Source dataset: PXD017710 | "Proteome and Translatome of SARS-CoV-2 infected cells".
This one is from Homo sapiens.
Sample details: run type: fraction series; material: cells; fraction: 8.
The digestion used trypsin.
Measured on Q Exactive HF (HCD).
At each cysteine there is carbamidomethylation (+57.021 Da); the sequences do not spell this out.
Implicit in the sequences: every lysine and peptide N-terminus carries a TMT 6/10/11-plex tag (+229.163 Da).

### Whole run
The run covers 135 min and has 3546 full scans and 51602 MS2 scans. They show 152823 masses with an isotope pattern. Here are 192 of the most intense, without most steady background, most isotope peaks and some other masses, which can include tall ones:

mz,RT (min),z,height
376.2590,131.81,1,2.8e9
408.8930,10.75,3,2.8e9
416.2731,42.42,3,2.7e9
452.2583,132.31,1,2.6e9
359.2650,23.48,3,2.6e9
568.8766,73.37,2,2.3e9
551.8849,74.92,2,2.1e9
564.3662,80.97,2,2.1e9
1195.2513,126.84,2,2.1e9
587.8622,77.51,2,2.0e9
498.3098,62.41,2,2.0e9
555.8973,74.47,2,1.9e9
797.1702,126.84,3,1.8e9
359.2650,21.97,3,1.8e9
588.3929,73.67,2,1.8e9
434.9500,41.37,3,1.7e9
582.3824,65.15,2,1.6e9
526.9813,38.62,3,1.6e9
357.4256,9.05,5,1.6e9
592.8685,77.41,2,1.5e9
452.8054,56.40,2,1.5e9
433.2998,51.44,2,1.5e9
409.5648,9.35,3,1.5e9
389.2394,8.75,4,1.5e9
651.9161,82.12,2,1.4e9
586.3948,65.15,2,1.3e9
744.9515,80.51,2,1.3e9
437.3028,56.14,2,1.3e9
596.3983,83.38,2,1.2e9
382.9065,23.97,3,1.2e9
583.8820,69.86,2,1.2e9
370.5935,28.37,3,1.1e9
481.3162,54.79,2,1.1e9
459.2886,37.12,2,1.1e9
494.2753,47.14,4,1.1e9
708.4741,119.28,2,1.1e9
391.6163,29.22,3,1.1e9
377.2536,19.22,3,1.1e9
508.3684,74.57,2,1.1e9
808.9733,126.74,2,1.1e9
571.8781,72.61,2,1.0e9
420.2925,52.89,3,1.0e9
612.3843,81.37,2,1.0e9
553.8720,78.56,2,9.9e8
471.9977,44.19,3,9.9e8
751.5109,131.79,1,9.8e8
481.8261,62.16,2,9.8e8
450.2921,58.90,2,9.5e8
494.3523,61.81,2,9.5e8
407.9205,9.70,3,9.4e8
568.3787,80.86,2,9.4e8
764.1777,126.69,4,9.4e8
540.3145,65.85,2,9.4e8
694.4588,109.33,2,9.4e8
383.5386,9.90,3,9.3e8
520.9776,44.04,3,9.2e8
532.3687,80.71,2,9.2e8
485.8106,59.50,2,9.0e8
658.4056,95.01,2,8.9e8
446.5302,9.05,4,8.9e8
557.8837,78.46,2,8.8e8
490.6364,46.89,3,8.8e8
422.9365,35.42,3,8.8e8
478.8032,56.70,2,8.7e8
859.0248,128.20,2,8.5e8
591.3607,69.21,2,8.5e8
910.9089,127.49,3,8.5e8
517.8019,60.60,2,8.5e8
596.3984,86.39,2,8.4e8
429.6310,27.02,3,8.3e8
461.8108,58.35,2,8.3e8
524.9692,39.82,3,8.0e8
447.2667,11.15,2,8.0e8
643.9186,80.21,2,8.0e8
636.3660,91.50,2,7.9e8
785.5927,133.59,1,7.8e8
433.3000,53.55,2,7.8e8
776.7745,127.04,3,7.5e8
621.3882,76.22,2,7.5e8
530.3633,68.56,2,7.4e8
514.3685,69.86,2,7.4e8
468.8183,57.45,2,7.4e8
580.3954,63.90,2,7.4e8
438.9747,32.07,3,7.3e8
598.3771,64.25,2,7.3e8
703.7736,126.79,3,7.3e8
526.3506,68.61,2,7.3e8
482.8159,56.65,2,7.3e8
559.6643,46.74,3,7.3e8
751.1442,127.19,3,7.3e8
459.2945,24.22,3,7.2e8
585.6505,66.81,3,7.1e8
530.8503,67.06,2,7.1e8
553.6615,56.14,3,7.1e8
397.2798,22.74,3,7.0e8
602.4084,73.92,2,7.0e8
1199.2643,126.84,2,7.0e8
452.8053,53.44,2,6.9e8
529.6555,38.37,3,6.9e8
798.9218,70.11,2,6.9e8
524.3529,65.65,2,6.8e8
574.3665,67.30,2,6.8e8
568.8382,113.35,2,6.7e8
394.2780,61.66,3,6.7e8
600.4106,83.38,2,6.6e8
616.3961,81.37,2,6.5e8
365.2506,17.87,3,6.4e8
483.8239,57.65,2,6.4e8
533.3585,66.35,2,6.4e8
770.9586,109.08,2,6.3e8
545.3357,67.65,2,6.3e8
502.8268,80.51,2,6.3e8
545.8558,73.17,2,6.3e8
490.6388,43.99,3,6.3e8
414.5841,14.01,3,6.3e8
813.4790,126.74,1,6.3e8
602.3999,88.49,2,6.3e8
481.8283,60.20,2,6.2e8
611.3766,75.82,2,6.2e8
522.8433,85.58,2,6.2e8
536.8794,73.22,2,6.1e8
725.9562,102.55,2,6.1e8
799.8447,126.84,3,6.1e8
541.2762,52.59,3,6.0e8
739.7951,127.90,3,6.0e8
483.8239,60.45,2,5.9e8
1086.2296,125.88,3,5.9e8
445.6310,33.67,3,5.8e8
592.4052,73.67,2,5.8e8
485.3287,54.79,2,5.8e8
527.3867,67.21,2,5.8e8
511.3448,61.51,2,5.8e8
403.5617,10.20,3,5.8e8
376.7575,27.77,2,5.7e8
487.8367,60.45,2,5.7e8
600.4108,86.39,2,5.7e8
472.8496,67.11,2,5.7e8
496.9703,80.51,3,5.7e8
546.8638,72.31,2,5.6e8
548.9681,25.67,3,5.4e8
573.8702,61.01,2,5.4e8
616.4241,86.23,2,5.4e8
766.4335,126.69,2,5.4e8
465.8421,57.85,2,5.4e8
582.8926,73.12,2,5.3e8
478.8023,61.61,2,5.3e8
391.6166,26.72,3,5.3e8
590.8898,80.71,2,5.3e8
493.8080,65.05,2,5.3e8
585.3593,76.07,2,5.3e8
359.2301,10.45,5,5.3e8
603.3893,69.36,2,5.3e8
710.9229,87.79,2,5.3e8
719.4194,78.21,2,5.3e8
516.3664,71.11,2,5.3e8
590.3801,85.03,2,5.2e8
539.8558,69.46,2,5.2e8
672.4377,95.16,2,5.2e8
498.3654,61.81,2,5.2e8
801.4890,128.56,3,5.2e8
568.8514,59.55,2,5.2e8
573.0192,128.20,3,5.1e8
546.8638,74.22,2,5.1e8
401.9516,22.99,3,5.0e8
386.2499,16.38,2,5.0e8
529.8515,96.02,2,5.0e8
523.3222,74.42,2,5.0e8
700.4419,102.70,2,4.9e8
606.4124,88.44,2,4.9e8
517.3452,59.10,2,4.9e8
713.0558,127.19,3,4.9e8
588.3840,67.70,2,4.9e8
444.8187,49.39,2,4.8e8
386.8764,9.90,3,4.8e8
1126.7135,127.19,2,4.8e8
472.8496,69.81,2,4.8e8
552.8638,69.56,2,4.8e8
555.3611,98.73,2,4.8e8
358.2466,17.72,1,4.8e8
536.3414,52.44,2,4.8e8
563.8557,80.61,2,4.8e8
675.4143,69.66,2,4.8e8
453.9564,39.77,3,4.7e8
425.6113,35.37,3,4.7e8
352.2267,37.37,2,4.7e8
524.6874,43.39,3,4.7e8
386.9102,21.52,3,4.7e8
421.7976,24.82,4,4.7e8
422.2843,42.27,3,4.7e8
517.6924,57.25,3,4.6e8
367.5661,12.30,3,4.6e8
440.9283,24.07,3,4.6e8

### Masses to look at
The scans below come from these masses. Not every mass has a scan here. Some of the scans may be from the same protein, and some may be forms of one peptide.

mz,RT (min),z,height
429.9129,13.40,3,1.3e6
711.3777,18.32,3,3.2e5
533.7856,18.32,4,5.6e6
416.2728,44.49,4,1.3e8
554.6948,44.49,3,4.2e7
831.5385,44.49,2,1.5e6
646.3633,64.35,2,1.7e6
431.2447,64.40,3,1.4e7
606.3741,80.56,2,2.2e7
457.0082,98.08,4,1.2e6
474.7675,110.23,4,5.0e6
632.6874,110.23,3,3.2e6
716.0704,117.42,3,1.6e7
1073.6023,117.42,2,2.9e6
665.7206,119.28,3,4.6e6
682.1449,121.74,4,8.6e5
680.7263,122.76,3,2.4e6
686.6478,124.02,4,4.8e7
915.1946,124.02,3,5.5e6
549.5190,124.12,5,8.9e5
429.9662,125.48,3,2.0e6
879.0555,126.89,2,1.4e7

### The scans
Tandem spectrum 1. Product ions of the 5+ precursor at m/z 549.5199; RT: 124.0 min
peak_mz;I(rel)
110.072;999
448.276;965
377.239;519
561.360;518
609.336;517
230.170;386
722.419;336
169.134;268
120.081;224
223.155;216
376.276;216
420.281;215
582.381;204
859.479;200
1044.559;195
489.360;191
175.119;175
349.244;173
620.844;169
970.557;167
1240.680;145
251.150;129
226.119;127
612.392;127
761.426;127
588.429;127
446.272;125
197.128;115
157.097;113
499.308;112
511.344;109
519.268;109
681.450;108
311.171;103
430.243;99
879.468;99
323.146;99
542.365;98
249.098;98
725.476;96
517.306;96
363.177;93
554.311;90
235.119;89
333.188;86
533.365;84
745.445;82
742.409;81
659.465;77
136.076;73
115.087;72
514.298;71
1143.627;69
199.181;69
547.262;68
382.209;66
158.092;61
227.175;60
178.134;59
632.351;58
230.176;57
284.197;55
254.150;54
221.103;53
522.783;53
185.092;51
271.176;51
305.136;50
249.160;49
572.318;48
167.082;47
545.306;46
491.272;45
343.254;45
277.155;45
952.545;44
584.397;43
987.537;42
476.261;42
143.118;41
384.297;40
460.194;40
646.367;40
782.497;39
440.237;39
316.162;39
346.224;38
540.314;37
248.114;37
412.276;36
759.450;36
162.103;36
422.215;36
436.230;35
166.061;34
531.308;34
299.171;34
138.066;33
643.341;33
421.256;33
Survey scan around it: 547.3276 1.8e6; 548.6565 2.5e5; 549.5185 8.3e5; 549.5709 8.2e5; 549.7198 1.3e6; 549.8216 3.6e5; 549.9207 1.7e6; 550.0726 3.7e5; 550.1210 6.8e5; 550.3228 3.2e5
Leading candidate: FALPSPQHILGLPVGQHIYLSAR - confident, 99%
From: NADH-cytochrome b5 reductase 3 (CYB5R3, P00387)
Matched peaks: 110.072 -> imm. H, 120.081 -> imm. F, 136.076 -> imm. Y, 157.097 -> internal VG, 158.092 -> y1-NH3+, 167.082 -> internal PS-H2O, 169.134 -> internal PV-CO, 175.119 -> y1+, 185.092 -> internal PS, 197.128 -> internal PV, 199.181 -> internal IL-CO, 223.155 -> internal HI-CO, 226.119 -> internal PQ, 227.175 -> internal IL, 230.170 -> whole tag, 249.160 -> internal IY-CO, 251.150 -> internal HI, 254.150 -> internal PVG, 277.155 -> internal IY, 284.197 -> internal ILG, 316.162 -> y3-NH3+, 323.146 -> internal GQH, 333.188 -> y3+, 349.244 -> a1+, 363.177 -> internal PQH, 377.239 -> b1+, 382.209 -> internal PVGQ, 420.281 -> a2+, 421.256 -> internal HILG, 422.215 -> internal VGQH, 430.243 -> y7++, 436.230 -> internal GQHI, 446.272 -> y4+, 448.276 -> b2+, 476.261 -> internal PQHI, 519.268 -> internal PVGQH, 522.783 -> y9++, 533.365 -> a3+, 545.306 -> b8-H2O++, 547.262 -> internal PSPQH, 554.311 -> b8++, 561.360 -> b3+, 572.318 -> y10++, 609.336 -> y5+, 620.844 -> y11++, 632.351 -> internal PVGQHI, 646.367 -> internal PQHILG, 722.419 -> y6+, 745.445 -> b5+, 859.479 -> y7+, 952.545 -> b7-H2O+, 970.557 -> b7+, 987.537 -> y8+, 1044.559 -> y9+, 1143.627 -> y10+, 1240.680 -> y11+

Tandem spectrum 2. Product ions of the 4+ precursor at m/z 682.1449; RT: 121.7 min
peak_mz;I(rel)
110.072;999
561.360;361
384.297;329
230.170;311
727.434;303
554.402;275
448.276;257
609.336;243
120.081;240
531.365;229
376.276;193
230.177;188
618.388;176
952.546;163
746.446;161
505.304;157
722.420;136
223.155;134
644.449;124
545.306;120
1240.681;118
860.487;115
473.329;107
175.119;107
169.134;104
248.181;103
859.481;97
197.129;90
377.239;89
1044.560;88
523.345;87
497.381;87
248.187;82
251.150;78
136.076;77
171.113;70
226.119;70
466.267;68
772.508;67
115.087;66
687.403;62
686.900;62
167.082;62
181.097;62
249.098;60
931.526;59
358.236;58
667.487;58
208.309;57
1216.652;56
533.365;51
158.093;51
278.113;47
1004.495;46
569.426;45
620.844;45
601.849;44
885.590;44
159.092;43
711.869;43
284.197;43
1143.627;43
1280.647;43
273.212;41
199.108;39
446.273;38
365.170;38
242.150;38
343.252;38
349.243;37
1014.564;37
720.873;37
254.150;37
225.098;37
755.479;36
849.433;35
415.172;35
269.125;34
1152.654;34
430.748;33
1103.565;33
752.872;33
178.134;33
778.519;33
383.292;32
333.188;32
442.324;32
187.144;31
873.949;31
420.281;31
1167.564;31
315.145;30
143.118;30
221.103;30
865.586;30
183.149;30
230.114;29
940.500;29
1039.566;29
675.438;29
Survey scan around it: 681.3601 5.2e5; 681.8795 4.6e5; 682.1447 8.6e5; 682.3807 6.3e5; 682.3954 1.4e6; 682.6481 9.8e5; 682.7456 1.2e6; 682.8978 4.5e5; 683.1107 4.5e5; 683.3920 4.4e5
Against scan 1, this peptide measures about 18.01 Da lighter. The peaks in common include scan 1's y4+, y5+, y6+, y7+, y9+, y10+, y11+ and y11++. Moved by the same mass, divided by the ion's charge: that scan's b5+ to 727.434, b7+ to 952.546, b8++ to 545.306.
Leading candidate: FALPS[-18.0106]PQHILGLPVGQHIYLSAR - fairly confident, 85%
From: NADH-cytochrome b5 reductase 3 (CYB5R3, P00387)
Matched peaks: 110.072 -> imm. H, 120.081 -> imm. F, 136.076 -> imm. Y, 143.118 -> internal LG-CO, 158.093 -> y1-NH3+, 167.082 -> internal PS[-18.0106], 169.134 -> internal PV-CO, 171.113 -> internal LG, 175.119 -> y1+, 197.129 -> internal PV, 223.155 -> internal HI-CO, 226.119 -> internal PQ, 230.170 -> whole tag, 251.150 -> internal HI, 254.150 -> internal PVG, 284.197 -> internal ILG, 333.188 -> y3+, 349.243 -> a1+, 377.239 -> b1+, 420.281 -> a2+, 446.273 -> y4+, 448.276 -> b2+, 533.365 -> a3+, 545.306 -> b8++, 561.360 -> b3+, 601.849 -> b9++, 609.336 -> y5+, 620.844 -> y11++, 686.900 -> b11++, 687.403 -> b11++ iso1, 722.420 -> y6+, 727.434 -> b5+, 859.481 -> y7+, 952.546 -> b7+, 1044.560 -> y9+, 1143.627 -> y10+, 1240.681 -> y11+

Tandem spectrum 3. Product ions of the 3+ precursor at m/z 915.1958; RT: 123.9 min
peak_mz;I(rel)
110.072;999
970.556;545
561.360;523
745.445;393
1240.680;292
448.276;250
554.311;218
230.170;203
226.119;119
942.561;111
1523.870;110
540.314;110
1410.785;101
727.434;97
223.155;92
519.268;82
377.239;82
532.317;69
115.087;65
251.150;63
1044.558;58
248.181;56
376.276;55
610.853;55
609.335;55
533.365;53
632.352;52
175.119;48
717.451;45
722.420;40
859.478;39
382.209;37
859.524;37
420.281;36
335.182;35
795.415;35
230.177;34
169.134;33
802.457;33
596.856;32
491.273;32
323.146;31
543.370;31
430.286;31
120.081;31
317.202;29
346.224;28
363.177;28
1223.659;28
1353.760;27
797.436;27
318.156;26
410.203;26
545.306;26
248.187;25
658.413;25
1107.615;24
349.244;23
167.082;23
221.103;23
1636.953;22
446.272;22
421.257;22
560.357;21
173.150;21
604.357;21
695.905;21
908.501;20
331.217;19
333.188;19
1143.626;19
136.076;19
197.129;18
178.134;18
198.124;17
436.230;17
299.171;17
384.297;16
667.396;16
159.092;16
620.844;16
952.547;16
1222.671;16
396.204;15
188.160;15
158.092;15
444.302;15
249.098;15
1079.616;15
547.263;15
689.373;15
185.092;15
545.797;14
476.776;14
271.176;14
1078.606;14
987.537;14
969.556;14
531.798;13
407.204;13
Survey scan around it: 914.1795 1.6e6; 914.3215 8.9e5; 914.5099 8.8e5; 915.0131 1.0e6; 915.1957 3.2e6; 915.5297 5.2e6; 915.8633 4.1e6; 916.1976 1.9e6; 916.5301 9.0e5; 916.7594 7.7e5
The same neutral mass as scan 1, in a different charge state and at about the same time. The peaks in common include that scan's y5+, y6+, y7+, y8+, y9+, y10+, y11+ and y11++.
Leading candidate: FALPSPQHILGLPVGQHIYLSAR - confident, 99%
From: NADH-cytochrome b5 reductase 3 (CYB5R3, P00387)
Matched peaks: 110.072 -> imm. H, 120.081 -> imm. F, 136.076 -> imm. Y, 158.092 -> y1-NH3+, 167.082 -> internal PS-H2O, 169.134 -> internal PV-CO, 175.119 -> y1+, 185.092 -> internal PS, 197.129 -> internal PV, 198.124 -> internal PQ-CO, 223.155 -> internal HI-CO, 226.119 -> internal PQ, 230.170 -> whole tag, 251.150 -> internal HI, 323.146 -> internal GQH, 333.188 -> y3+, 349.244 -> a1+, 363.177 -> internal PQH, 377.239 -> b1+, 382.209 -> internal PVGQ, 410.203 -> internal PSPQ, 420.281 -> a2+, 421.257 -> internal HILG, 436.230 -> internal GQHI, 446.272 -> y4+, 448.276 -> b2+, 519.268 -> internal PVGQH, 533.365 -> a3+, 545.306 -> b8-H2O++, 545.797 -> b8-NH3++, 547.263 -> internal PSPQH, 554.311 -> b8++, 561.360 -> b3+, 609.335 -> y5+, 610.853 -> b9++, 620.844 -> y11++, 632.352 -> internal PVGQHI, 658.413 -> b4+, 667.396 -> b10++, 695.905 -> b11++, 717.451 -> a5+, 722.420 -> y6+, 727.434 -> b5-H2O+, 745.445 -> b5+, 859.478 -> y7+, 942.561 -> a7+, 952.547 -> b7-H2O+, 970.556 -> b7+, 987.537 -> y8+, 1044.558 -> y9+, 1079.616 -> a8+, 1107.615 -> b8+, 1143.626 -> y10+, 1222.671 -> y11-H2O+, 1223.659 -> y11-NH3+, 1240.680 -> y11+, 1353.760 -> y12+, 1410.785 -> y13+, 1523.870 -> y14+, 1636.953 -> y15+

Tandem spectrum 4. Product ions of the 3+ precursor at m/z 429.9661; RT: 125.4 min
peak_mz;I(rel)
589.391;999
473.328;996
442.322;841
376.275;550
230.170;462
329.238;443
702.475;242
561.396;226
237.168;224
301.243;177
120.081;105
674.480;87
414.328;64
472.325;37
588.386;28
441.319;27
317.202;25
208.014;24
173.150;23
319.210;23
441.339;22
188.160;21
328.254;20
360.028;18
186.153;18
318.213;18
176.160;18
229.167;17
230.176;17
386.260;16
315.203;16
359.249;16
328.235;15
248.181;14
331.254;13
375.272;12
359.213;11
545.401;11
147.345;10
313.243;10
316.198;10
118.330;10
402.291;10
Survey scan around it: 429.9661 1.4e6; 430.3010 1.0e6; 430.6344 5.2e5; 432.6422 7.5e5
Leading candidate: VLFLIPK - confident, 99%
From: Serine/threonine-protein kinase 25 (STK25, O00506) (or a close relative)
Matched peaks: 120.081 -> imm. F, 230.170 -> whole tag, 237.168 -> y2++, 301.243 -> a1+, 329.238 -> b1+, 359.249 -> y1-NH3+, 376.275 -> y1+, 414.328 -> a2+, 442.322 -> b2+, 473.328 -> y2+, 561.396 -> a3+, 589.391 -> b3+, 674.480 -> a4+, 702.475 -> b4+

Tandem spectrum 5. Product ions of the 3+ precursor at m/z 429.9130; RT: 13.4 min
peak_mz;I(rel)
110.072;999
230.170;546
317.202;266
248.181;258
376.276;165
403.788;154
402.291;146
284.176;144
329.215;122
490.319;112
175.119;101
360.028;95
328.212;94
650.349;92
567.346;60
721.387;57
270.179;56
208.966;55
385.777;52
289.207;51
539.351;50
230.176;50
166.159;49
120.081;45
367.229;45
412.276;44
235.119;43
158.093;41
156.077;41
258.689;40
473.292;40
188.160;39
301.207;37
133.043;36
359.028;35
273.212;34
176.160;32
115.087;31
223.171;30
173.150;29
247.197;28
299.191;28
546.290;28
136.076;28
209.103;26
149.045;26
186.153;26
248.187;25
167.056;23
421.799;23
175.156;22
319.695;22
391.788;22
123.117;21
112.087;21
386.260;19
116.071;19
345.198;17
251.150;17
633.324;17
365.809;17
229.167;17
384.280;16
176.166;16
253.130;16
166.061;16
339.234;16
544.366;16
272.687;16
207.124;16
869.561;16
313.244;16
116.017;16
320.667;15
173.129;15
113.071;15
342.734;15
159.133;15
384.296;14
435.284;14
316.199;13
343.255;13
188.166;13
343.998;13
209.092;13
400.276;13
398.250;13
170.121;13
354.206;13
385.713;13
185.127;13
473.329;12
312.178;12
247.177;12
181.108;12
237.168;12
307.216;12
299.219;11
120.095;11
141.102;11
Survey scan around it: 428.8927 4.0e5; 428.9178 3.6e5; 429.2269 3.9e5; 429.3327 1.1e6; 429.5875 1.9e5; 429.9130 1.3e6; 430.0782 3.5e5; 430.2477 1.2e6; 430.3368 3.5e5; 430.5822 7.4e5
Leading candidate: SIHACNK - fairly confident, 95%
From: Low-density lipoprotein receptor-related protein 5 (LRP5, O75197)
Matched peaks: 110.072 -> imm. H, 133.043 -> imm. C(cam), 181.108 -> internal HA-CO, 209.103 -> internal HA, 230.170 -> whole tag, 251.150 -> internal IH, 284.176 -> b3++, 289.207 -> a1+, 317.202 -> b1+, 319.695 -> b4++, 376.276 -> y1+, 402.291 -> a2+, 412.276 -> b2-H2O+, 473.292 -> y2-NH3+, 490.319 -> y2+, 539.351 -> a3+, 567.346 -> b3+, 633.324 -> y3-NH3+, 650.349 -> y3+, 721.387 -> y4+

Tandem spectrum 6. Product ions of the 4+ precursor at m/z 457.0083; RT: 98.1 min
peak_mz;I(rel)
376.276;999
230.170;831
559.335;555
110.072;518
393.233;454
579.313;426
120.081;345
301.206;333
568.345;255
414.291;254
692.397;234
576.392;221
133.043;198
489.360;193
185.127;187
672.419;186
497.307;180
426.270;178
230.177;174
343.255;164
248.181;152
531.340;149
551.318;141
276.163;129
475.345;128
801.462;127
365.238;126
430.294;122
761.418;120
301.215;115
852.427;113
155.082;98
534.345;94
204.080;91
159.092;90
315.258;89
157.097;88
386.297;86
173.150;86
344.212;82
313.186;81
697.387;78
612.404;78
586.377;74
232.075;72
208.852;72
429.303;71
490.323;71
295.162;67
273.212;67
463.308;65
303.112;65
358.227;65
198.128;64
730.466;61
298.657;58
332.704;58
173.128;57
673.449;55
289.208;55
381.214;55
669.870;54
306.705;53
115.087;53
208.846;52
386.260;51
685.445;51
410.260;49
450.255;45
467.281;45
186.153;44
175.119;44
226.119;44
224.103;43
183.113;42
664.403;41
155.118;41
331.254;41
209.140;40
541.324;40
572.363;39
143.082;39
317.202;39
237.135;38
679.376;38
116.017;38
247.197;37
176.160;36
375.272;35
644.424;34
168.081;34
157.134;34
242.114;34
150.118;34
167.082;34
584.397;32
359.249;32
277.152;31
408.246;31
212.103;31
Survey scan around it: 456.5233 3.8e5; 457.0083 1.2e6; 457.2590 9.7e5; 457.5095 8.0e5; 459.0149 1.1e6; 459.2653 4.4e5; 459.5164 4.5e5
Leading candidate: YWLCAATGPSIK - confident, 99%
From: Small ribosomal subunit protein RACK1 (RACK1, P63244)
Matched peaks: 133.043 -> imm. C(cam), 159.092 -> imm. W, 224.103 -> internal GPS-H2O, 230.170 -> whole tag, 242.114 -> internal GPS, 303.112 -> internal CAA, 359.249 -> y1-NH3+, 365.238 -> a1+, 376.276 -> y1+, 393.233 -> b1+, 489.360 -> y2+, 551.318 -> a2+, 576.392 -> y3+, 579.313 -> b2+, 664.403 -> a3+, 673.449 -> y4+, 692.397 -> b3+, 730.466 -> y5+, 852.427 -> b4+

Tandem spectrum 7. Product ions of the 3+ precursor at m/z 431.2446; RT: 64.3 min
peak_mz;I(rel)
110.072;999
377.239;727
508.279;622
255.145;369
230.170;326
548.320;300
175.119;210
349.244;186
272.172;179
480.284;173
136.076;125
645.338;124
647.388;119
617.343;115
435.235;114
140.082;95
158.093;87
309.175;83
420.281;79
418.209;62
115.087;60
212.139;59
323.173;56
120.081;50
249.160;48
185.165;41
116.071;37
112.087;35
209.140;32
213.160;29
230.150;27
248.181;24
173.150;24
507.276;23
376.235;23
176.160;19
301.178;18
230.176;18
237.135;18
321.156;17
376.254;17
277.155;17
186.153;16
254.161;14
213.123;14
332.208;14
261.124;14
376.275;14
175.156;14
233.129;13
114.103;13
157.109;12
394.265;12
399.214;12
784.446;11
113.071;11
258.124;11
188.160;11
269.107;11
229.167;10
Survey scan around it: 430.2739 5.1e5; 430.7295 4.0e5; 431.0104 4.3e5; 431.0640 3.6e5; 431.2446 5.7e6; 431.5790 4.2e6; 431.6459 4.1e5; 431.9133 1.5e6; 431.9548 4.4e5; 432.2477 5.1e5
Leading candidate: FMHVLYPR - confident, 99%
From: Protein YIPF6 (YIPF6, Q96EC8)
Matched peaks: 110.072 -> imm. H, 112.087 -> imm. R-NH3, 120.081 -> imm. F, 136.076 -> imm. Y, 157.109 -> y1-H2O+, 158.093 -> y1-NH3+, 175.119 -> y1+, 185.165 -> internal VL-CO, 209.140 -> internal HV-CO, 213.160 -> internal VL, 230.170 -> whole tag, 233.129 -> internal YP-CO, 237.135 -> internal HV, 249.160 -> internal LY-CO, 254.161 -> y2-H2O+, 255.145 -> y2-NH3+, 261.124 -> internal YP, 269.107 -> internal MH, 272.172 -> y2+, 277.155 -> internal LY, 323.173 -> b3++, 349.244 -> a1+, 377.239 -> b1+, 418.209 -> y3-NH3+, 435.235 -> y3+, 480.284 -> a2+, 508.279 -> b2+, 548.320 -> y4+, 617.343 -> a3+, 645.338 -> b3+, 647.388 -> y5+, 784.446 -> y6+

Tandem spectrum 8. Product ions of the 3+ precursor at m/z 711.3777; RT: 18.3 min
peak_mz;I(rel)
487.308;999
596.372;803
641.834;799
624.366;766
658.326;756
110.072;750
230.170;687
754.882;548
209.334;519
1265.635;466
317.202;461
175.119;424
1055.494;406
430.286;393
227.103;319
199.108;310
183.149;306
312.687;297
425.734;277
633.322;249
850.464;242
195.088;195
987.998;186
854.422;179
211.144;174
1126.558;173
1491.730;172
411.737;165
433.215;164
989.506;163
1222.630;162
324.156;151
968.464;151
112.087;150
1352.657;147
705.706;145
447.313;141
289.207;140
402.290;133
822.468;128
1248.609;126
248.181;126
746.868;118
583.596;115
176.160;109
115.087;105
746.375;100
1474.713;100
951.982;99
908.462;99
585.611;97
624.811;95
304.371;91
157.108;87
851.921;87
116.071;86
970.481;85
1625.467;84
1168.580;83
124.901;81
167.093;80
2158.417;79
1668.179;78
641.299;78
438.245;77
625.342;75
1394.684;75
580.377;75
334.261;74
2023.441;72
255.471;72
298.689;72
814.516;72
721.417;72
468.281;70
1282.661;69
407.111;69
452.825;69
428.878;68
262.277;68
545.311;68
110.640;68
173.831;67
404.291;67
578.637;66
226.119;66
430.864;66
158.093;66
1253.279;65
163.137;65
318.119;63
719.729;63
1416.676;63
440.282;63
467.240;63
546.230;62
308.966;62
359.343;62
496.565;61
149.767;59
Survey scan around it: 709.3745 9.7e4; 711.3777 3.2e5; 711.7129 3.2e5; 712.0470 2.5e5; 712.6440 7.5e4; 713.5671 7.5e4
Leading candidate: SLGHPEPLSNGRPQGNSR - confident, 99%
From: Presenilin-1 (PSEN1, P49768)
Matched peaks: 110.072 -> imm. H, 112.087 -> imm. R-NH3, 157.108 -> y1-H2O+, 158.093 -> y1-NH3+, 167.093 -> internal GH-CO, 175.119 -> y1+, 183.149 -> internal PL-CO, 195.088 -> internal GH, 199.108 -> internal PE-CO, 211.144 -> internal PL, 226.119 -> internal PQ, 227.103 -> internal PE, 230.170 -> whole tag, 289.207 -> a1+, 312.687 -> b4++, 317.202 -> b1+, 324.156 -> internal PEP, 402.290 -> a2+, 425.734 -> b6++, 430.286 -> b2+, 433.215 -> y4+, 487.308 -> b3+, 596.372 -> a4+, 624.366 -> b4+, 625.342 -> internal PLSNGR, 633.322 -> y12-NH3++, 641.299 -> y6-NH3+, 641.834 -> y12++, 658.326 -> y6+, 705.706 -> precursor-NH3+++, 721.417 -> b5+, 746.375 -> y14-NH3++, 754.882 -> y14++, 822.468 -> a6+, 850.464 -> b6+, 851.921 -> y16++, 854.422 -> y8-NH3+, 908.462 -> y17++, 968.464 -> y9-NH3+, 1055.494 -> y10-NH3+, 1168.580 -> y11-NH3+, 1265.635 -> y12-NH3+, 1282.661 -> y12+, 1394.684 -> y13-NH3+, 1491.730 -> y14-NH3+

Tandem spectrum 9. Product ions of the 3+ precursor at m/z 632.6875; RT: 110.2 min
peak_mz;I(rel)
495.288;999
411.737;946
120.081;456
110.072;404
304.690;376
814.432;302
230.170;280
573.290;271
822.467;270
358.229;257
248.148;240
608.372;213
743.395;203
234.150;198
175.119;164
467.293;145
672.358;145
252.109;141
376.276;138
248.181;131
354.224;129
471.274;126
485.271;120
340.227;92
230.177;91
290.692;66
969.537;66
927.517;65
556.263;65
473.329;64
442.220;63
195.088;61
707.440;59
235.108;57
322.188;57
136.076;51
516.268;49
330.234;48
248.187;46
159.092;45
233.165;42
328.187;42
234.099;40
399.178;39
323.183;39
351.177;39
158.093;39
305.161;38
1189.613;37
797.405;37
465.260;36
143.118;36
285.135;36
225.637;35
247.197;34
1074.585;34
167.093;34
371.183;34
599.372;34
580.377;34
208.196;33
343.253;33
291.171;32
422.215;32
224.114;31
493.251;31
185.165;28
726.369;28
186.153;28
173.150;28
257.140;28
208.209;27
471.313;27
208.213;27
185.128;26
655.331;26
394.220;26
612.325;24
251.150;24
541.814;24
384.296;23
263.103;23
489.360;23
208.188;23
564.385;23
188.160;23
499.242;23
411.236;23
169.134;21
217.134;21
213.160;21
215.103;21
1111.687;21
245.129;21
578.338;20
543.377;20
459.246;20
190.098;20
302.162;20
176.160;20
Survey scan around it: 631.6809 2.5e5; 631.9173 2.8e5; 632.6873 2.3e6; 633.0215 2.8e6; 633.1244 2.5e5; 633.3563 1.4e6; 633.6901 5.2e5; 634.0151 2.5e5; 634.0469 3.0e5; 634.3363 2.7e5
Leading candidate: QHLVDFLAAVGGHFR - confident, 99%
From: Tyrosine--tRNA ligase, mitochondrial (YARS2, Q9Y2Z4)
Matched peaks: 110.072 -> imm. H, 120.081 -> imm. F, 158.093 -> y1-NH3+, 167.093 -> internal GH-CO, 175.119 -> y1+, 185.128 -> internal LA, 185.165 -> internal LV-CO, 195.088 -> internal GH, 213.160 -> internal LV, 215.103 -> internal VD, 230.170 -> whole tag, 235.108 -> internal DF-CO, 248.148 -> b2++, 251.150 -> internal HL, 252.109 -> internal GGH, 257.140 -> internal HF-CO, 263.103 -> internal DF, 285.135 -> internal HF, 304.690 -> b3++, 305.161 -> y2-NH3+, 322.188 -> y2+, 328.187 -> internal LVD, 330.234 -> a1+, 351.177 -> internal VGGH, 354.224 -> b4++, 358.229 -> b1+, 399.178 -> internal GGHF, 411.737 -> b5++, 442.220 -> y3-NH3+, 459.246 -> y3+, 467.293 -> a2+, 485.271 -> b6++, 495.288 -> b2+, 499.242 -> y4-NH3+, 516.268 -> y4+, 541.814 -> b7++, 556.263 -> y5-NH3+, 573.290 -> y5+, 580.377 -> a3+, 608.372 -> b3+, 655.331 -> y6-NH3+, 672.358 -> y6+, 707.440 -> b4+, 726.369 -> y7-NH3+, 743.395 -> y7+, 797.405 -> y8-NH3+, 814.432 -> y8+, 822.467 -> b5+, 927.517 -> y9+, 969.537 -> b6+, 1074.585 -> y10+, 1189.613 -> y11+

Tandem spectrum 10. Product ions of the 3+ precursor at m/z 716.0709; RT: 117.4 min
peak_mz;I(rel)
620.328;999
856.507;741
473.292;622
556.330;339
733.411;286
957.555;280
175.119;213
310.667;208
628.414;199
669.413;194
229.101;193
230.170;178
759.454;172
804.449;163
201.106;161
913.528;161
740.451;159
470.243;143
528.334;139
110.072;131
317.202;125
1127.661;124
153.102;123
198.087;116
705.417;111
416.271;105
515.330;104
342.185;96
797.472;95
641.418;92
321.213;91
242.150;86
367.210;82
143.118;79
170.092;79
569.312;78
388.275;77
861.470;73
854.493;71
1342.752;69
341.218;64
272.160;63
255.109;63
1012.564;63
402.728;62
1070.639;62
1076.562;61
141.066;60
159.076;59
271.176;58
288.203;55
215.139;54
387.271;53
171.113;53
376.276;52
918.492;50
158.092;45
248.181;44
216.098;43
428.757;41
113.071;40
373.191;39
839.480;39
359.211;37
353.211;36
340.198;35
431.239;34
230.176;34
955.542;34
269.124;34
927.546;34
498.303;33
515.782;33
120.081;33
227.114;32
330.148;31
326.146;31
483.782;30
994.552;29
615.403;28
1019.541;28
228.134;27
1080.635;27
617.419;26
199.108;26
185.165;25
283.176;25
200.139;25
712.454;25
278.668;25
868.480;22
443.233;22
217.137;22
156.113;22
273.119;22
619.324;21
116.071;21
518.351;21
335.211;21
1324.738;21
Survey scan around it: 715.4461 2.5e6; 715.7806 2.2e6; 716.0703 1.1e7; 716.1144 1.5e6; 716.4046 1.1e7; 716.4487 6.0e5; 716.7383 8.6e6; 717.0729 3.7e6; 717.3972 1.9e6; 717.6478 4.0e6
Leading candidate: SVGM[+15.9949]IAGGTGITPMLQVIR - confident, 99%
From: NADH-cytochrome b5 reductase 3 (CYB5R3, P00387)
Matched peaks: 141.066 -> internal GT-H2O, 143.118 -> internal GI-CO, 158.092 -> y1-NH3+, 159.076 -> internal GT, 171.113 -> internal GI, 175.119 -> y1+, 198.087 -> internal GGT-H2O, 199.108 -> internal TP, 200.139 -> internal QV-CO, 201.106 -> internal PM-CO, 215.139 -> internal IT, 216.098 -> internal GGT, 228.134 -> internal QV, 229.101 -> internal PM, 230.170 -> whole tag, 242.150 -> internal LQ, 271.176 -> y2-NH3+, 272.160 -> internal TGI, 273.119 -> internal GGTG, 288.203 -> y2+, 317.202 -> b1+, 330.148 -> internal TPM, 341.218 -> internal LQV, 342.185 -> internal PML, 373.191 -> internal MLQ, 387.271 -> y3+, 388.275 -> a2+, 416.271 -> b2+, 428.757 -> y7++, 443.233 -> internal ITPM, 470.243 -> internal PMLQ, 473.292 -> b3+, 498.303 -> y4-NH3+, 515.330 -> y4+, 556.330 -> b4-CH4SO+, 569.312 -> internal PMLQV, 620.328 -> b4+, 628.414 -> y5+, 669.413 -> b5-CH4SO+, 705.417 -> a5+, 733.411 -> b5+, 740.451 -> b6-CH4SO+, 759.454 -> y6+, 797.472 -> b7-CH4SO+, 804.449 -> b6+, 839.480 -> y7-NH3+, 854.493 -> b8-CH4SO+, 856.507 -> y7+, 861.470 -> b7+, 918.492 -> b8+, 955.542 -> b9-CH4SO+, 957.555 -> y8+, 1012.564 -> b10-CH4SO+, 1019.541 -> b9+, 1070.639 -> y9+, 1076.562 -> b10+, 1127.661 -> y10+, 1324.738 -> y13-H2O+, 1342.752 -> y13+

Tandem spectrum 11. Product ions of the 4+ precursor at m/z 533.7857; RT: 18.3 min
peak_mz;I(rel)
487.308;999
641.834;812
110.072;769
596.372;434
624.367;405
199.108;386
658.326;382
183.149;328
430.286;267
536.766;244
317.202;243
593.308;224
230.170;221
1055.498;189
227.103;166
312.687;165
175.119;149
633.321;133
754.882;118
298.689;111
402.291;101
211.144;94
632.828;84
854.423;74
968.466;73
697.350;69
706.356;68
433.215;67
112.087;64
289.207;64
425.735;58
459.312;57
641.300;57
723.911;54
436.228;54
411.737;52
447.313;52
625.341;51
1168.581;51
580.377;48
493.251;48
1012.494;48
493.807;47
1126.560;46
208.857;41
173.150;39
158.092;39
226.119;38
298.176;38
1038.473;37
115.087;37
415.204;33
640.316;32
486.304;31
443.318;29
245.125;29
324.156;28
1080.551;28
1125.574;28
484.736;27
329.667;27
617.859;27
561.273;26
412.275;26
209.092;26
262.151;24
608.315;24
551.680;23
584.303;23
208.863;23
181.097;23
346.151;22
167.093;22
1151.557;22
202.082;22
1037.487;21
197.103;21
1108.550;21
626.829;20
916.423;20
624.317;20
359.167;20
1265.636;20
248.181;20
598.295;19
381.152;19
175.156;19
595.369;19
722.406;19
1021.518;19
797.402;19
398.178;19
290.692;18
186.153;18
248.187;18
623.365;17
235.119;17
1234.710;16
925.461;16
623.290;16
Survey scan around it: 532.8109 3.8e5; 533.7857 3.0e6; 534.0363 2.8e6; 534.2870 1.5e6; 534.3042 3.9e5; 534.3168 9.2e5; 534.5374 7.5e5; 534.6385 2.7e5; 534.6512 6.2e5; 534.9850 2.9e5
Same neutral mass as scan 8, in a different charge state and at about the same time. Shared peaks include that scan's b4+, b4++, b6++, y1+, y4+, y6+, y12++ and y14++.
Leading candidate: SLGHPEPLSNGRPQGNSR - confident, 99%
From: Presenilin-1 (PSEN1, P49768)
Matched peaks: 110.072 -> imm. H, 112.087 -> imm. R-NH3, 158.092 -> y1-NH3+, 175.119 -> y1+, 183.149 -> internal PL-CO, 199.108 -> internal PE-CO, 202.082 -> internal SN, 209.092 -> internal PE-H2O, 211.144 -> internal PL, 226.119 -> internal PQ, 227.103 -> internal PE, 230.170 -> whole tag, 235.119 -> internal HP, 245.125 -> y2-NH3+, 262.151 -> y2+, 289.207 -> a1+, 298.176 -> internal PLS, 312.687 -> b4++, 317.202 -> b1+, 324.156 -> internal PEP, 329.667 -> y6++, 359.167 -> y3-NH3+, 402.291 -> a2+, 412.275 -> b2-H2O+, 415.204 -> y4-H2O+, 425.735 -> b6++, 430.286 -> b2+, 433.215 -> y4+, 436.228 -> y8++, 459.312 -> a3+, 484.736 -> y9-NH3++, 487.308 -> b3+, 493.251 -> y9++, 536.766 -> y10++, 561.273 -> y5+, 584.303 -> y11-H2O++, 593.308 -> y11++, 596.372 -> a4+, 624.367 -> b4+, 625.341 -> internal PLSNGR, 632.828 -> y12-H2O++, 633.321 -> y12-NH3++, 640.316 -> y6-H2O+, 641.300 -> y6-NH3+, 641.834 -> y12++, 658.326 -> y6+, 697.350 -> y13-H2O++, 706.356 -> y13++, 754.882 -> y14++, 797.402 -> y7-NH3+, 854.423 -> y8-NH3+, 968.466 -> y9-NH3+, 1055.498 -> y10-NH3+, 1168.581 -> y11-NH3+, 1265.636 -> y12-NH3+

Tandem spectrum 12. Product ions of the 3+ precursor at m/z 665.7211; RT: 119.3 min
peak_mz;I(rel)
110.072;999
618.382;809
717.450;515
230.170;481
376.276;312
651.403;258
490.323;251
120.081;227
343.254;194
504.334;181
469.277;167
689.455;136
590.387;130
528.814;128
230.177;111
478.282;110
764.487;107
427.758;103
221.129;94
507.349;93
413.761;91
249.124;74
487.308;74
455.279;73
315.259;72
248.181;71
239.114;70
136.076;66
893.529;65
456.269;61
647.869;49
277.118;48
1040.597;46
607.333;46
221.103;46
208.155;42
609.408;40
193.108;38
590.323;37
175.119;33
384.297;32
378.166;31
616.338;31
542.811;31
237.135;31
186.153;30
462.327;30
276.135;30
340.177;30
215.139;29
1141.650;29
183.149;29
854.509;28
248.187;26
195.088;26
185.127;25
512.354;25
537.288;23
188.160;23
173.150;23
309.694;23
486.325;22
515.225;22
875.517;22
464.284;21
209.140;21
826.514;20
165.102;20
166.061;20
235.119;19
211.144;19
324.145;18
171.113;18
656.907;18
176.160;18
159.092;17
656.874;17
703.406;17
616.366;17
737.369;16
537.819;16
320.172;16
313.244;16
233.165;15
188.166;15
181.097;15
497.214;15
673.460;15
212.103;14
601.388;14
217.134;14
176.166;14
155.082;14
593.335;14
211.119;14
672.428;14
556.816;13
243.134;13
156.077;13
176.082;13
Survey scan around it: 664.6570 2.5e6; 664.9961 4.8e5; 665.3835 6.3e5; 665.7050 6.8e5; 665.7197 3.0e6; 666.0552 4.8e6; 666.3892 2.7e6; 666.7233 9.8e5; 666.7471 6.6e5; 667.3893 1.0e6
Leading candidate: LFQVHTFEIFQK - confident, 99%
From: Isoform 2 of Transmembrane and coiled-coil domain-containing protein 3 (TMCO3, Q6UWJ1-2) (or a close relative)
Matched peaks: 110.072 -> imm. H, 120.081 -> imm. F, 209.140 -> internal VH-CO, 211.119 -> internal HT-CO, 215.139 -> internal EI-CO, 221.103 -> internal HT-H2O, 221.129 -> internal TF-CO, 230.170 -> whole tag, 237.135 -> internal VH, 239.114 -> internal HT, 243.134 -> internal EI, 249.124 -> internal TF, 276.135 -> internal FQ, 277.118 -> internal FE, 315.259 -> a1+, 343.254 -> b1+, 376.276 -> y1+, 378.166 -> internal TFE, 427.758 -> b5++, 462.327 -> a2+, 469.277 -> b6-H2O++, 478.282 -> b6++, 486.325 -> y2-H2O+, 487.308 -> y2-NH3+, 490.323 -> b2+, 504.334 -> y2+, 515.225 -> internal HTFE, 542.811 -> b7-H2O++, 590.387 -> a3+, 607.333 -> b8-H2O++, 616.338 -> b8++, 618.382 -> b3+, 651.403 -> y3+, 689.455 -> a4+, 717.450 -> b4+, 764.487 -> y4+, 826.514 -> a5+, 854.509 -> b5+, 875.517 -> y5-H2O+, 893.529 -> y5+, 1040.597 -> y6+, 1141.650 -> y7+

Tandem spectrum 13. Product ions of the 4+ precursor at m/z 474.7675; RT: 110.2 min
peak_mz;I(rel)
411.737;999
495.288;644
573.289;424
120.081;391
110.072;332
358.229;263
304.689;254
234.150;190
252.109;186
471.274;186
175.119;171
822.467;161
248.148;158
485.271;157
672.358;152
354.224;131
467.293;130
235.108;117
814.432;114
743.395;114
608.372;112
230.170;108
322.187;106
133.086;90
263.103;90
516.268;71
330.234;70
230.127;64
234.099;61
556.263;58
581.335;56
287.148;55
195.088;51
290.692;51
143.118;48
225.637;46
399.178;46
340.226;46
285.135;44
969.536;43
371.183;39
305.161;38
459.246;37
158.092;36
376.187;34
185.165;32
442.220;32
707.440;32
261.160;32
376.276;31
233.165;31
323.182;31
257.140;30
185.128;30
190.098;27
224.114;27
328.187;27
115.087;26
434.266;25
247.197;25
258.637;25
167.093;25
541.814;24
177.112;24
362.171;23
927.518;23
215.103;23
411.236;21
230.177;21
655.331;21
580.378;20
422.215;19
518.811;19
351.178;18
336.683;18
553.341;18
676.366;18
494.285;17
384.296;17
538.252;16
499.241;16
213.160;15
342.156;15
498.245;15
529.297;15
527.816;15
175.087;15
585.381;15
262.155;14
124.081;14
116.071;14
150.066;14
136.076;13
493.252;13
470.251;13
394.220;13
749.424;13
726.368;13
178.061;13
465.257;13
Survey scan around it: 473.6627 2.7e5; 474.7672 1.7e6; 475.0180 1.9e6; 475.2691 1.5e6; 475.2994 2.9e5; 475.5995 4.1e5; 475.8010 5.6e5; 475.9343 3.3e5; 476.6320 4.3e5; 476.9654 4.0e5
Same neutral mass as scan 9, in a different charge state and at about the same time. The peaks in common include scan 9's y2+, y3+, y4+, y5+, y6+, y7+, y8+ and y9+.
Leading candidate: QHLVDFLAAVGGHFR - confident, 99%
From: Tyrosine--tRNA ligase, mitochondrial (YARS2, Q9Y2Z4)
Matched peaks: 110.072 -> imm. H, 120.081 -> imm. F, 158.092 -> y1-NH3+, 167.093 -> internal GH-CO, 175.119 -> y1+, 185.128 -> internal LA, 185.165 -> internal LV-CO, 195.088 -> internal GH, 213.160 -> internal LV, 215.103 -> internal VD, 230.127 -> y3++, 230.170 -> whole tag, 233.165 -> internal FL-CO, 235.108 -> internal DF-CO, 248.148 -> b2++, 252.109 -> internal GGH, 257.140 -> internal HF-CO, 258.637 -> y4++, 261.160 -> internal FL, 263.103 -> internal DF, 285.135 -> internal HF, 287.148 -> y5++, 304.689 -> b3++, 305.161 -> y2-NH3+, 322.187 -> y2+, 328.187 -> internal LVD, 330.234 -> a1+, 336.683 -> y6++, 342.156 -> internal GHF, 351.178 -> internal VGGH, 354.224 -> b4++, 358.229 -> b1+, 362.171 -> internal VDF, 376.187 -> internal DFL, 399.178 -> internal GGHF, 411.737 -> b5++, 442.220 -> y3-NH3+, 459.246 -> y3+, 467.293 -> a2+, 485.271 -> b6++, 495.288 -> b2+, 499.241 -> y4-NH3+, 516.268 -> y4+, 541.814 -> b7++, 556.263 -> y5-NH3+, 573.289 -> y5+, 580.378 -> a3+, 608.372 -> b3+, 655.331 -> y6-NH3+, 672.358 -> y6+, 707.440 -> b4+, 726.368 -> y7-NH3+, 743.395 -> y7+, 814.432 -> y8+, 822.467 -> b5+, 927.518 -> y9+, 969.536 -> b6+

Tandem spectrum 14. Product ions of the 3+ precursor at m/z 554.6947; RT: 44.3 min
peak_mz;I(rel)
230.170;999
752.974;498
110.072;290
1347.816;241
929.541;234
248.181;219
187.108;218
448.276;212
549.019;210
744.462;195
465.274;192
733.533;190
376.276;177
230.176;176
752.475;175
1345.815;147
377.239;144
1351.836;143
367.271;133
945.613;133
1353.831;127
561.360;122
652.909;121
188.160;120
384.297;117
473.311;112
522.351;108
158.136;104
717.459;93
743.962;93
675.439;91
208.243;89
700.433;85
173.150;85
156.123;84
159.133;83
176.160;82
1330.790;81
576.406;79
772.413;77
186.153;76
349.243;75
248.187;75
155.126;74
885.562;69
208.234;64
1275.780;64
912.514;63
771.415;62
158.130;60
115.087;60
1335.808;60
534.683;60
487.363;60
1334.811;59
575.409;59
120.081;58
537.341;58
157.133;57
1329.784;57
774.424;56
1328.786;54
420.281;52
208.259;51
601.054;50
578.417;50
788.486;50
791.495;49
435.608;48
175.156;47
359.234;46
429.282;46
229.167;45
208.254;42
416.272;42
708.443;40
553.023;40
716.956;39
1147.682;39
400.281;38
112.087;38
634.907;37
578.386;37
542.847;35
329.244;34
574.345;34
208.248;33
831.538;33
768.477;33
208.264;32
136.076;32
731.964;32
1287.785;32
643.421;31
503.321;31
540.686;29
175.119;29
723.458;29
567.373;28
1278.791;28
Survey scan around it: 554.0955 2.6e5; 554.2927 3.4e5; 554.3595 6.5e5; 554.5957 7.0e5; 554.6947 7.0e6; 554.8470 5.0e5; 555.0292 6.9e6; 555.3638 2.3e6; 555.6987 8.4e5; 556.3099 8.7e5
Leading candidate: FAIRPDKK - confident, 99%
From: NADH-cytochrome b5 reductase 3 (CYB5R3, P00387)
Matched peaks: 112.087 -> imm. R-NH3, 120.081 -> imm. F, 230.170 -> whole tag, 349.243 -> a1+, 359.234 -> b4++, 367.271 -> y2++, 376.276 -> y1+, 377.239 -> b1+, 416.272 -> y3-NH3++, 420.281 -> a2+, 429.282 -> y7+++, 448.276 -> b2+, 465.274 -> b6++, 473.311 -> y4++, 542.847 -> y5-NH3++, 549.019 -> precursor-NH3+++, 561.360 -> b3+, 643.421 -> y7++, 700.433 -> b4-NH3+, 717.459 -> b4+, 733.533 -> y2+, 831.538 -> y3-NH3+, 912.514 -> b6-NH3+, 929.541 -> b6+, 945.613 -> y4+

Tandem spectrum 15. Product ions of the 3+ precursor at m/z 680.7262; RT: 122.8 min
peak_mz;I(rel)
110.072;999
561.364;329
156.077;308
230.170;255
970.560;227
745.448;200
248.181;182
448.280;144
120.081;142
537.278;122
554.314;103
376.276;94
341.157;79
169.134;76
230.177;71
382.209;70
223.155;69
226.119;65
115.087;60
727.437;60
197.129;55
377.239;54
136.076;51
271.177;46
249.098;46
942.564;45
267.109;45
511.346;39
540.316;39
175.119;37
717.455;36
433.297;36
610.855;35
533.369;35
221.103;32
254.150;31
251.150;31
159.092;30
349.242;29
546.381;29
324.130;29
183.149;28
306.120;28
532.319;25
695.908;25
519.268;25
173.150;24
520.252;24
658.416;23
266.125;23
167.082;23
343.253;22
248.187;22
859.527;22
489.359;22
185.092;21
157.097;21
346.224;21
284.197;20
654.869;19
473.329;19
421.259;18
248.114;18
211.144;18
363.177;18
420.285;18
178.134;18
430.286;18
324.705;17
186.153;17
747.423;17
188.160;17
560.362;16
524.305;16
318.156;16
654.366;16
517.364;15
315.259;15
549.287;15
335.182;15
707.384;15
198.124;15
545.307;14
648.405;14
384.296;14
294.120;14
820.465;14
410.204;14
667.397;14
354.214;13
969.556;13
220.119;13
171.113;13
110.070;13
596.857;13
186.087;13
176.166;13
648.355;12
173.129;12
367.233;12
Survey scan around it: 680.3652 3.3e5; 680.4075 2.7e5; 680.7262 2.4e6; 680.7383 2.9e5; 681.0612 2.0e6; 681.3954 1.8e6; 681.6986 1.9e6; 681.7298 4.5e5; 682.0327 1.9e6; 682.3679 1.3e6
Against scan 1, the neutral mass is about 703.41 Da lighter. The peaks in common include scan 1's b1+, b2+, b3+, b5+, b7+ and b8++. Moved by the same mass: scan 1's y7+ to 156.077 (y1+ here), y9+ to 341.157 (y3+ here), y11+ to 537.278 (y5+ here).
Leading candidate: FALPSPQHILGLPVGQH - confident, 99%
From: NADH-cytochrome b5 reductase 3 (CYB5R3, P00387)
Matched peaks: 110.072 -> imm. H, 120.081 -> imm. F, 156.077 -> y1+, 157.097 -> internal VG, 167.082 -> internal PS-H2O, 169.134 -> internal PV-CO, 171.113 -> internal LG, 183.149 -> internal LP-CO, 185.092 -> internal PS, 186.087 -> internal GQ, 197.129 -> internal PV, 198.124 -> internal PQ-CO, 211.144 -> internal LP, 223.155 -> internal HI-CO, 226.119 -> internal PQ, 230.170 -> whole tag, 251.150 -> internal HI, 254.150 -> internal PVG, 266.125 -> y2-H2O+, 267.109 -> y2-NH3+, 284.197 -> internal ILG, 324.130 -> y3-NH3+, 341.157 -> y3+, 349.242 -> a1+, 363.177 -> internal PQH, 367.233 -> internal GLPV, 377.239 -> b1+, 382.209 -> internal PVGQ, 410.204 -> internal PSPQ, 420.285 -> a2+, 421.259 -> internal HILG, 448.280 -> b2+, 520.252 -> y5-NH3+, 533.369 -> a3+, 537.278 -> y5+, 545.307 -> b8-H2O++, 554.314 -> b8++, 561.364 -> b3+, 610.855 -> b9++, 658.416 -> b4+, 667.397 -> b10++, 695.908 -> b11++, 707.384 -> y7+, 717.455 -> a5+, 727.437 -> b5-H2O+, 745.448 -> b5+, 820.465 -> y8+, 942.564 -> a7+, 970.560 -> b7+

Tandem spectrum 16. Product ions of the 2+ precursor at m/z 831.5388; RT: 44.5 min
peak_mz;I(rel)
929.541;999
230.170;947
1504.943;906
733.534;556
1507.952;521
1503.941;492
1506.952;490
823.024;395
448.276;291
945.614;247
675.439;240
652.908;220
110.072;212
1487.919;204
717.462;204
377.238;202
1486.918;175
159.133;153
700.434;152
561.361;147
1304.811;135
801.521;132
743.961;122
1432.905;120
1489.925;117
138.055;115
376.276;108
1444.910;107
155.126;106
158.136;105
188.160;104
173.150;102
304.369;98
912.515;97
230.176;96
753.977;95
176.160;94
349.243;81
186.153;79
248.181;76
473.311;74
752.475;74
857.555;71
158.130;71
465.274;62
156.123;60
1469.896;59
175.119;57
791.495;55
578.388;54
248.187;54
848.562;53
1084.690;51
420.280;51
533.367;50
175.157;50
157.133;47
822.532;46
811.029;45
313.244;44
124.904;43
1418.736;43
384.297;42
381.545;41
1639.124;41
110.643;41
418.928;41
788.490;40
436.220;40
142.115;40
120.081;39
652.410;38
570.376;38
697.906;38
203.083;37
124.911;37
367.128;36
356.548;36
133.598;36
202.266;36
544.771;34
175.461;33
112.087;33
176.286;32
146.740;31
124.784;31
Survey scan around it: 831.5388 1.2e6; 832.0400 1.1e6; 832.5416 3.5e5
The same neutral mass as scan 14, in a different charge state and at about the same time. The peaks in common include that scan's b3+, b4+, b6+, b6++, y1+, y2+, y4+ and y4++.
Leading candidate: FAIRPDKK - confident, 99%
From: NADH-cytochrome b5 reductase 3 (CYB5R3, P00387)
Matched peaks: 112.087 -> imm. R-NH3, 120.081 -> imm. F, 230.170 -> whole tag, 349.243 -> a1+, 376.276 -> y1+, 377.238 -> b1+, 420.280 -> a2+, 448.276 -> b2+, 465.274 -> b6++, 473.311 -> y4++, 533.367 -> a3+, 561.361 -> b3+, 700.434 -> b4-NH3+, 717.462 -> b4+, 733.534 -> y2+, 822.532 -> precursor-H2O++, 823.024 -> precursor-NH3++, 848.562 -> y3+, 912.515 -> b6-NH3+, 929.541 -> b6+, 945.614 -> y4+, 1084.690 -> y5-NH3+

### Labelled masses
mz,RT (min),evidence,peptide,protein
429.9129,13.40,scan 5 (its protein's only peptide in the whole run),SIHACNK,LRP5 (rests on one peptide)
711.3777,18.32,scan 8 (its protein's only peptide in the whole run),SLGHPEPLSNGRPQGNSR,PSEN1 (rests on one peptide)
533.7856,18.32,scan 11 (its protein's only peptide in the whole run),SLGHPEPLSNGRPQGNSR,PSEN1 (rests on one peptide)
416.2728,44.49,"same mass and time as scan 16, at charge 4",FAIRPDKK,CYB5R3
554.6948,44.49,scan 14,FAIRPDKK,CYB5R3
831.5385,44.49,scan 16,FAIRPDKK,CYB5R3
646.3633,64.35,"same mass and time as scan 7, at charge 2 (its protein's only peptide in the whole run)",FMHVLYPR,YIPF6 (rests on one peptide)
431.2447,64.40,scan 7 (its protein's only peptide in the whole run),FMHVLYPR,YIPF6 (rests on one peptide)
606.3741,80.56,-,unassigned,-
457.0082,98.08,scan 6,YWLCAATGPSIK,RACK1
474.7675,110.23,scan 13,QHLVDFLAAVGGHFR,YARS2
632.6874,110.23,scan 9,QHLVDFLAAVGGHFR,YARS2
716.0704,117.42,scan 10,SVGM[+15.9949]IAGGTGITPMLQVIR,CYB5R3
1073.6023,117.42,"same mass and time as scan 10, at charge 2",SVGM[+15.9949]IAGGTGITPMLQVIR,CYB5R3
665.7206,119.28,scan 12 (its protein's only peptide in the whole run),LFQVHTFEIFQK,TMCO3 (or a close relative) (rests on one peptide)
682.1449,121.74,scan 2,FALPS[-18.0106]PQHILGLPVGQHIYLSAR,CYB5R3
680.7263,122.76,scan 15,FALPSPQHILGLPVGQH,CYB5R3
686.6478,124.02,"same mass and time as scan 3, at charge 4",FALPSPQHILGLPVGQHIYLSAR,CYB5R3
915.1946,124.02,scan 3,FALPSPQHILGLPVGQHIYLSAR,CYB5R3
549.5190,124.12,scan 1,FALPSPQHILGLPVGQHIYLSAR,CYB5R3
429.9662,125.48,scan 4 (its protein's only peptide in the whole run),VLFLIPK,STK25 (or a close relative) (rests on one peptide)
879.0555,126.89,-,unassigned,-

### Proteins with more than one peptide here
- Scans 1, 2, 3, 10, 14, 15 and 16: 4 peptides of NADH-cytochrome b5 reductase 3 (CYB5R3, P00387). These scans cover residues 62-84, 157-164 and 174-192 of its 301 residues.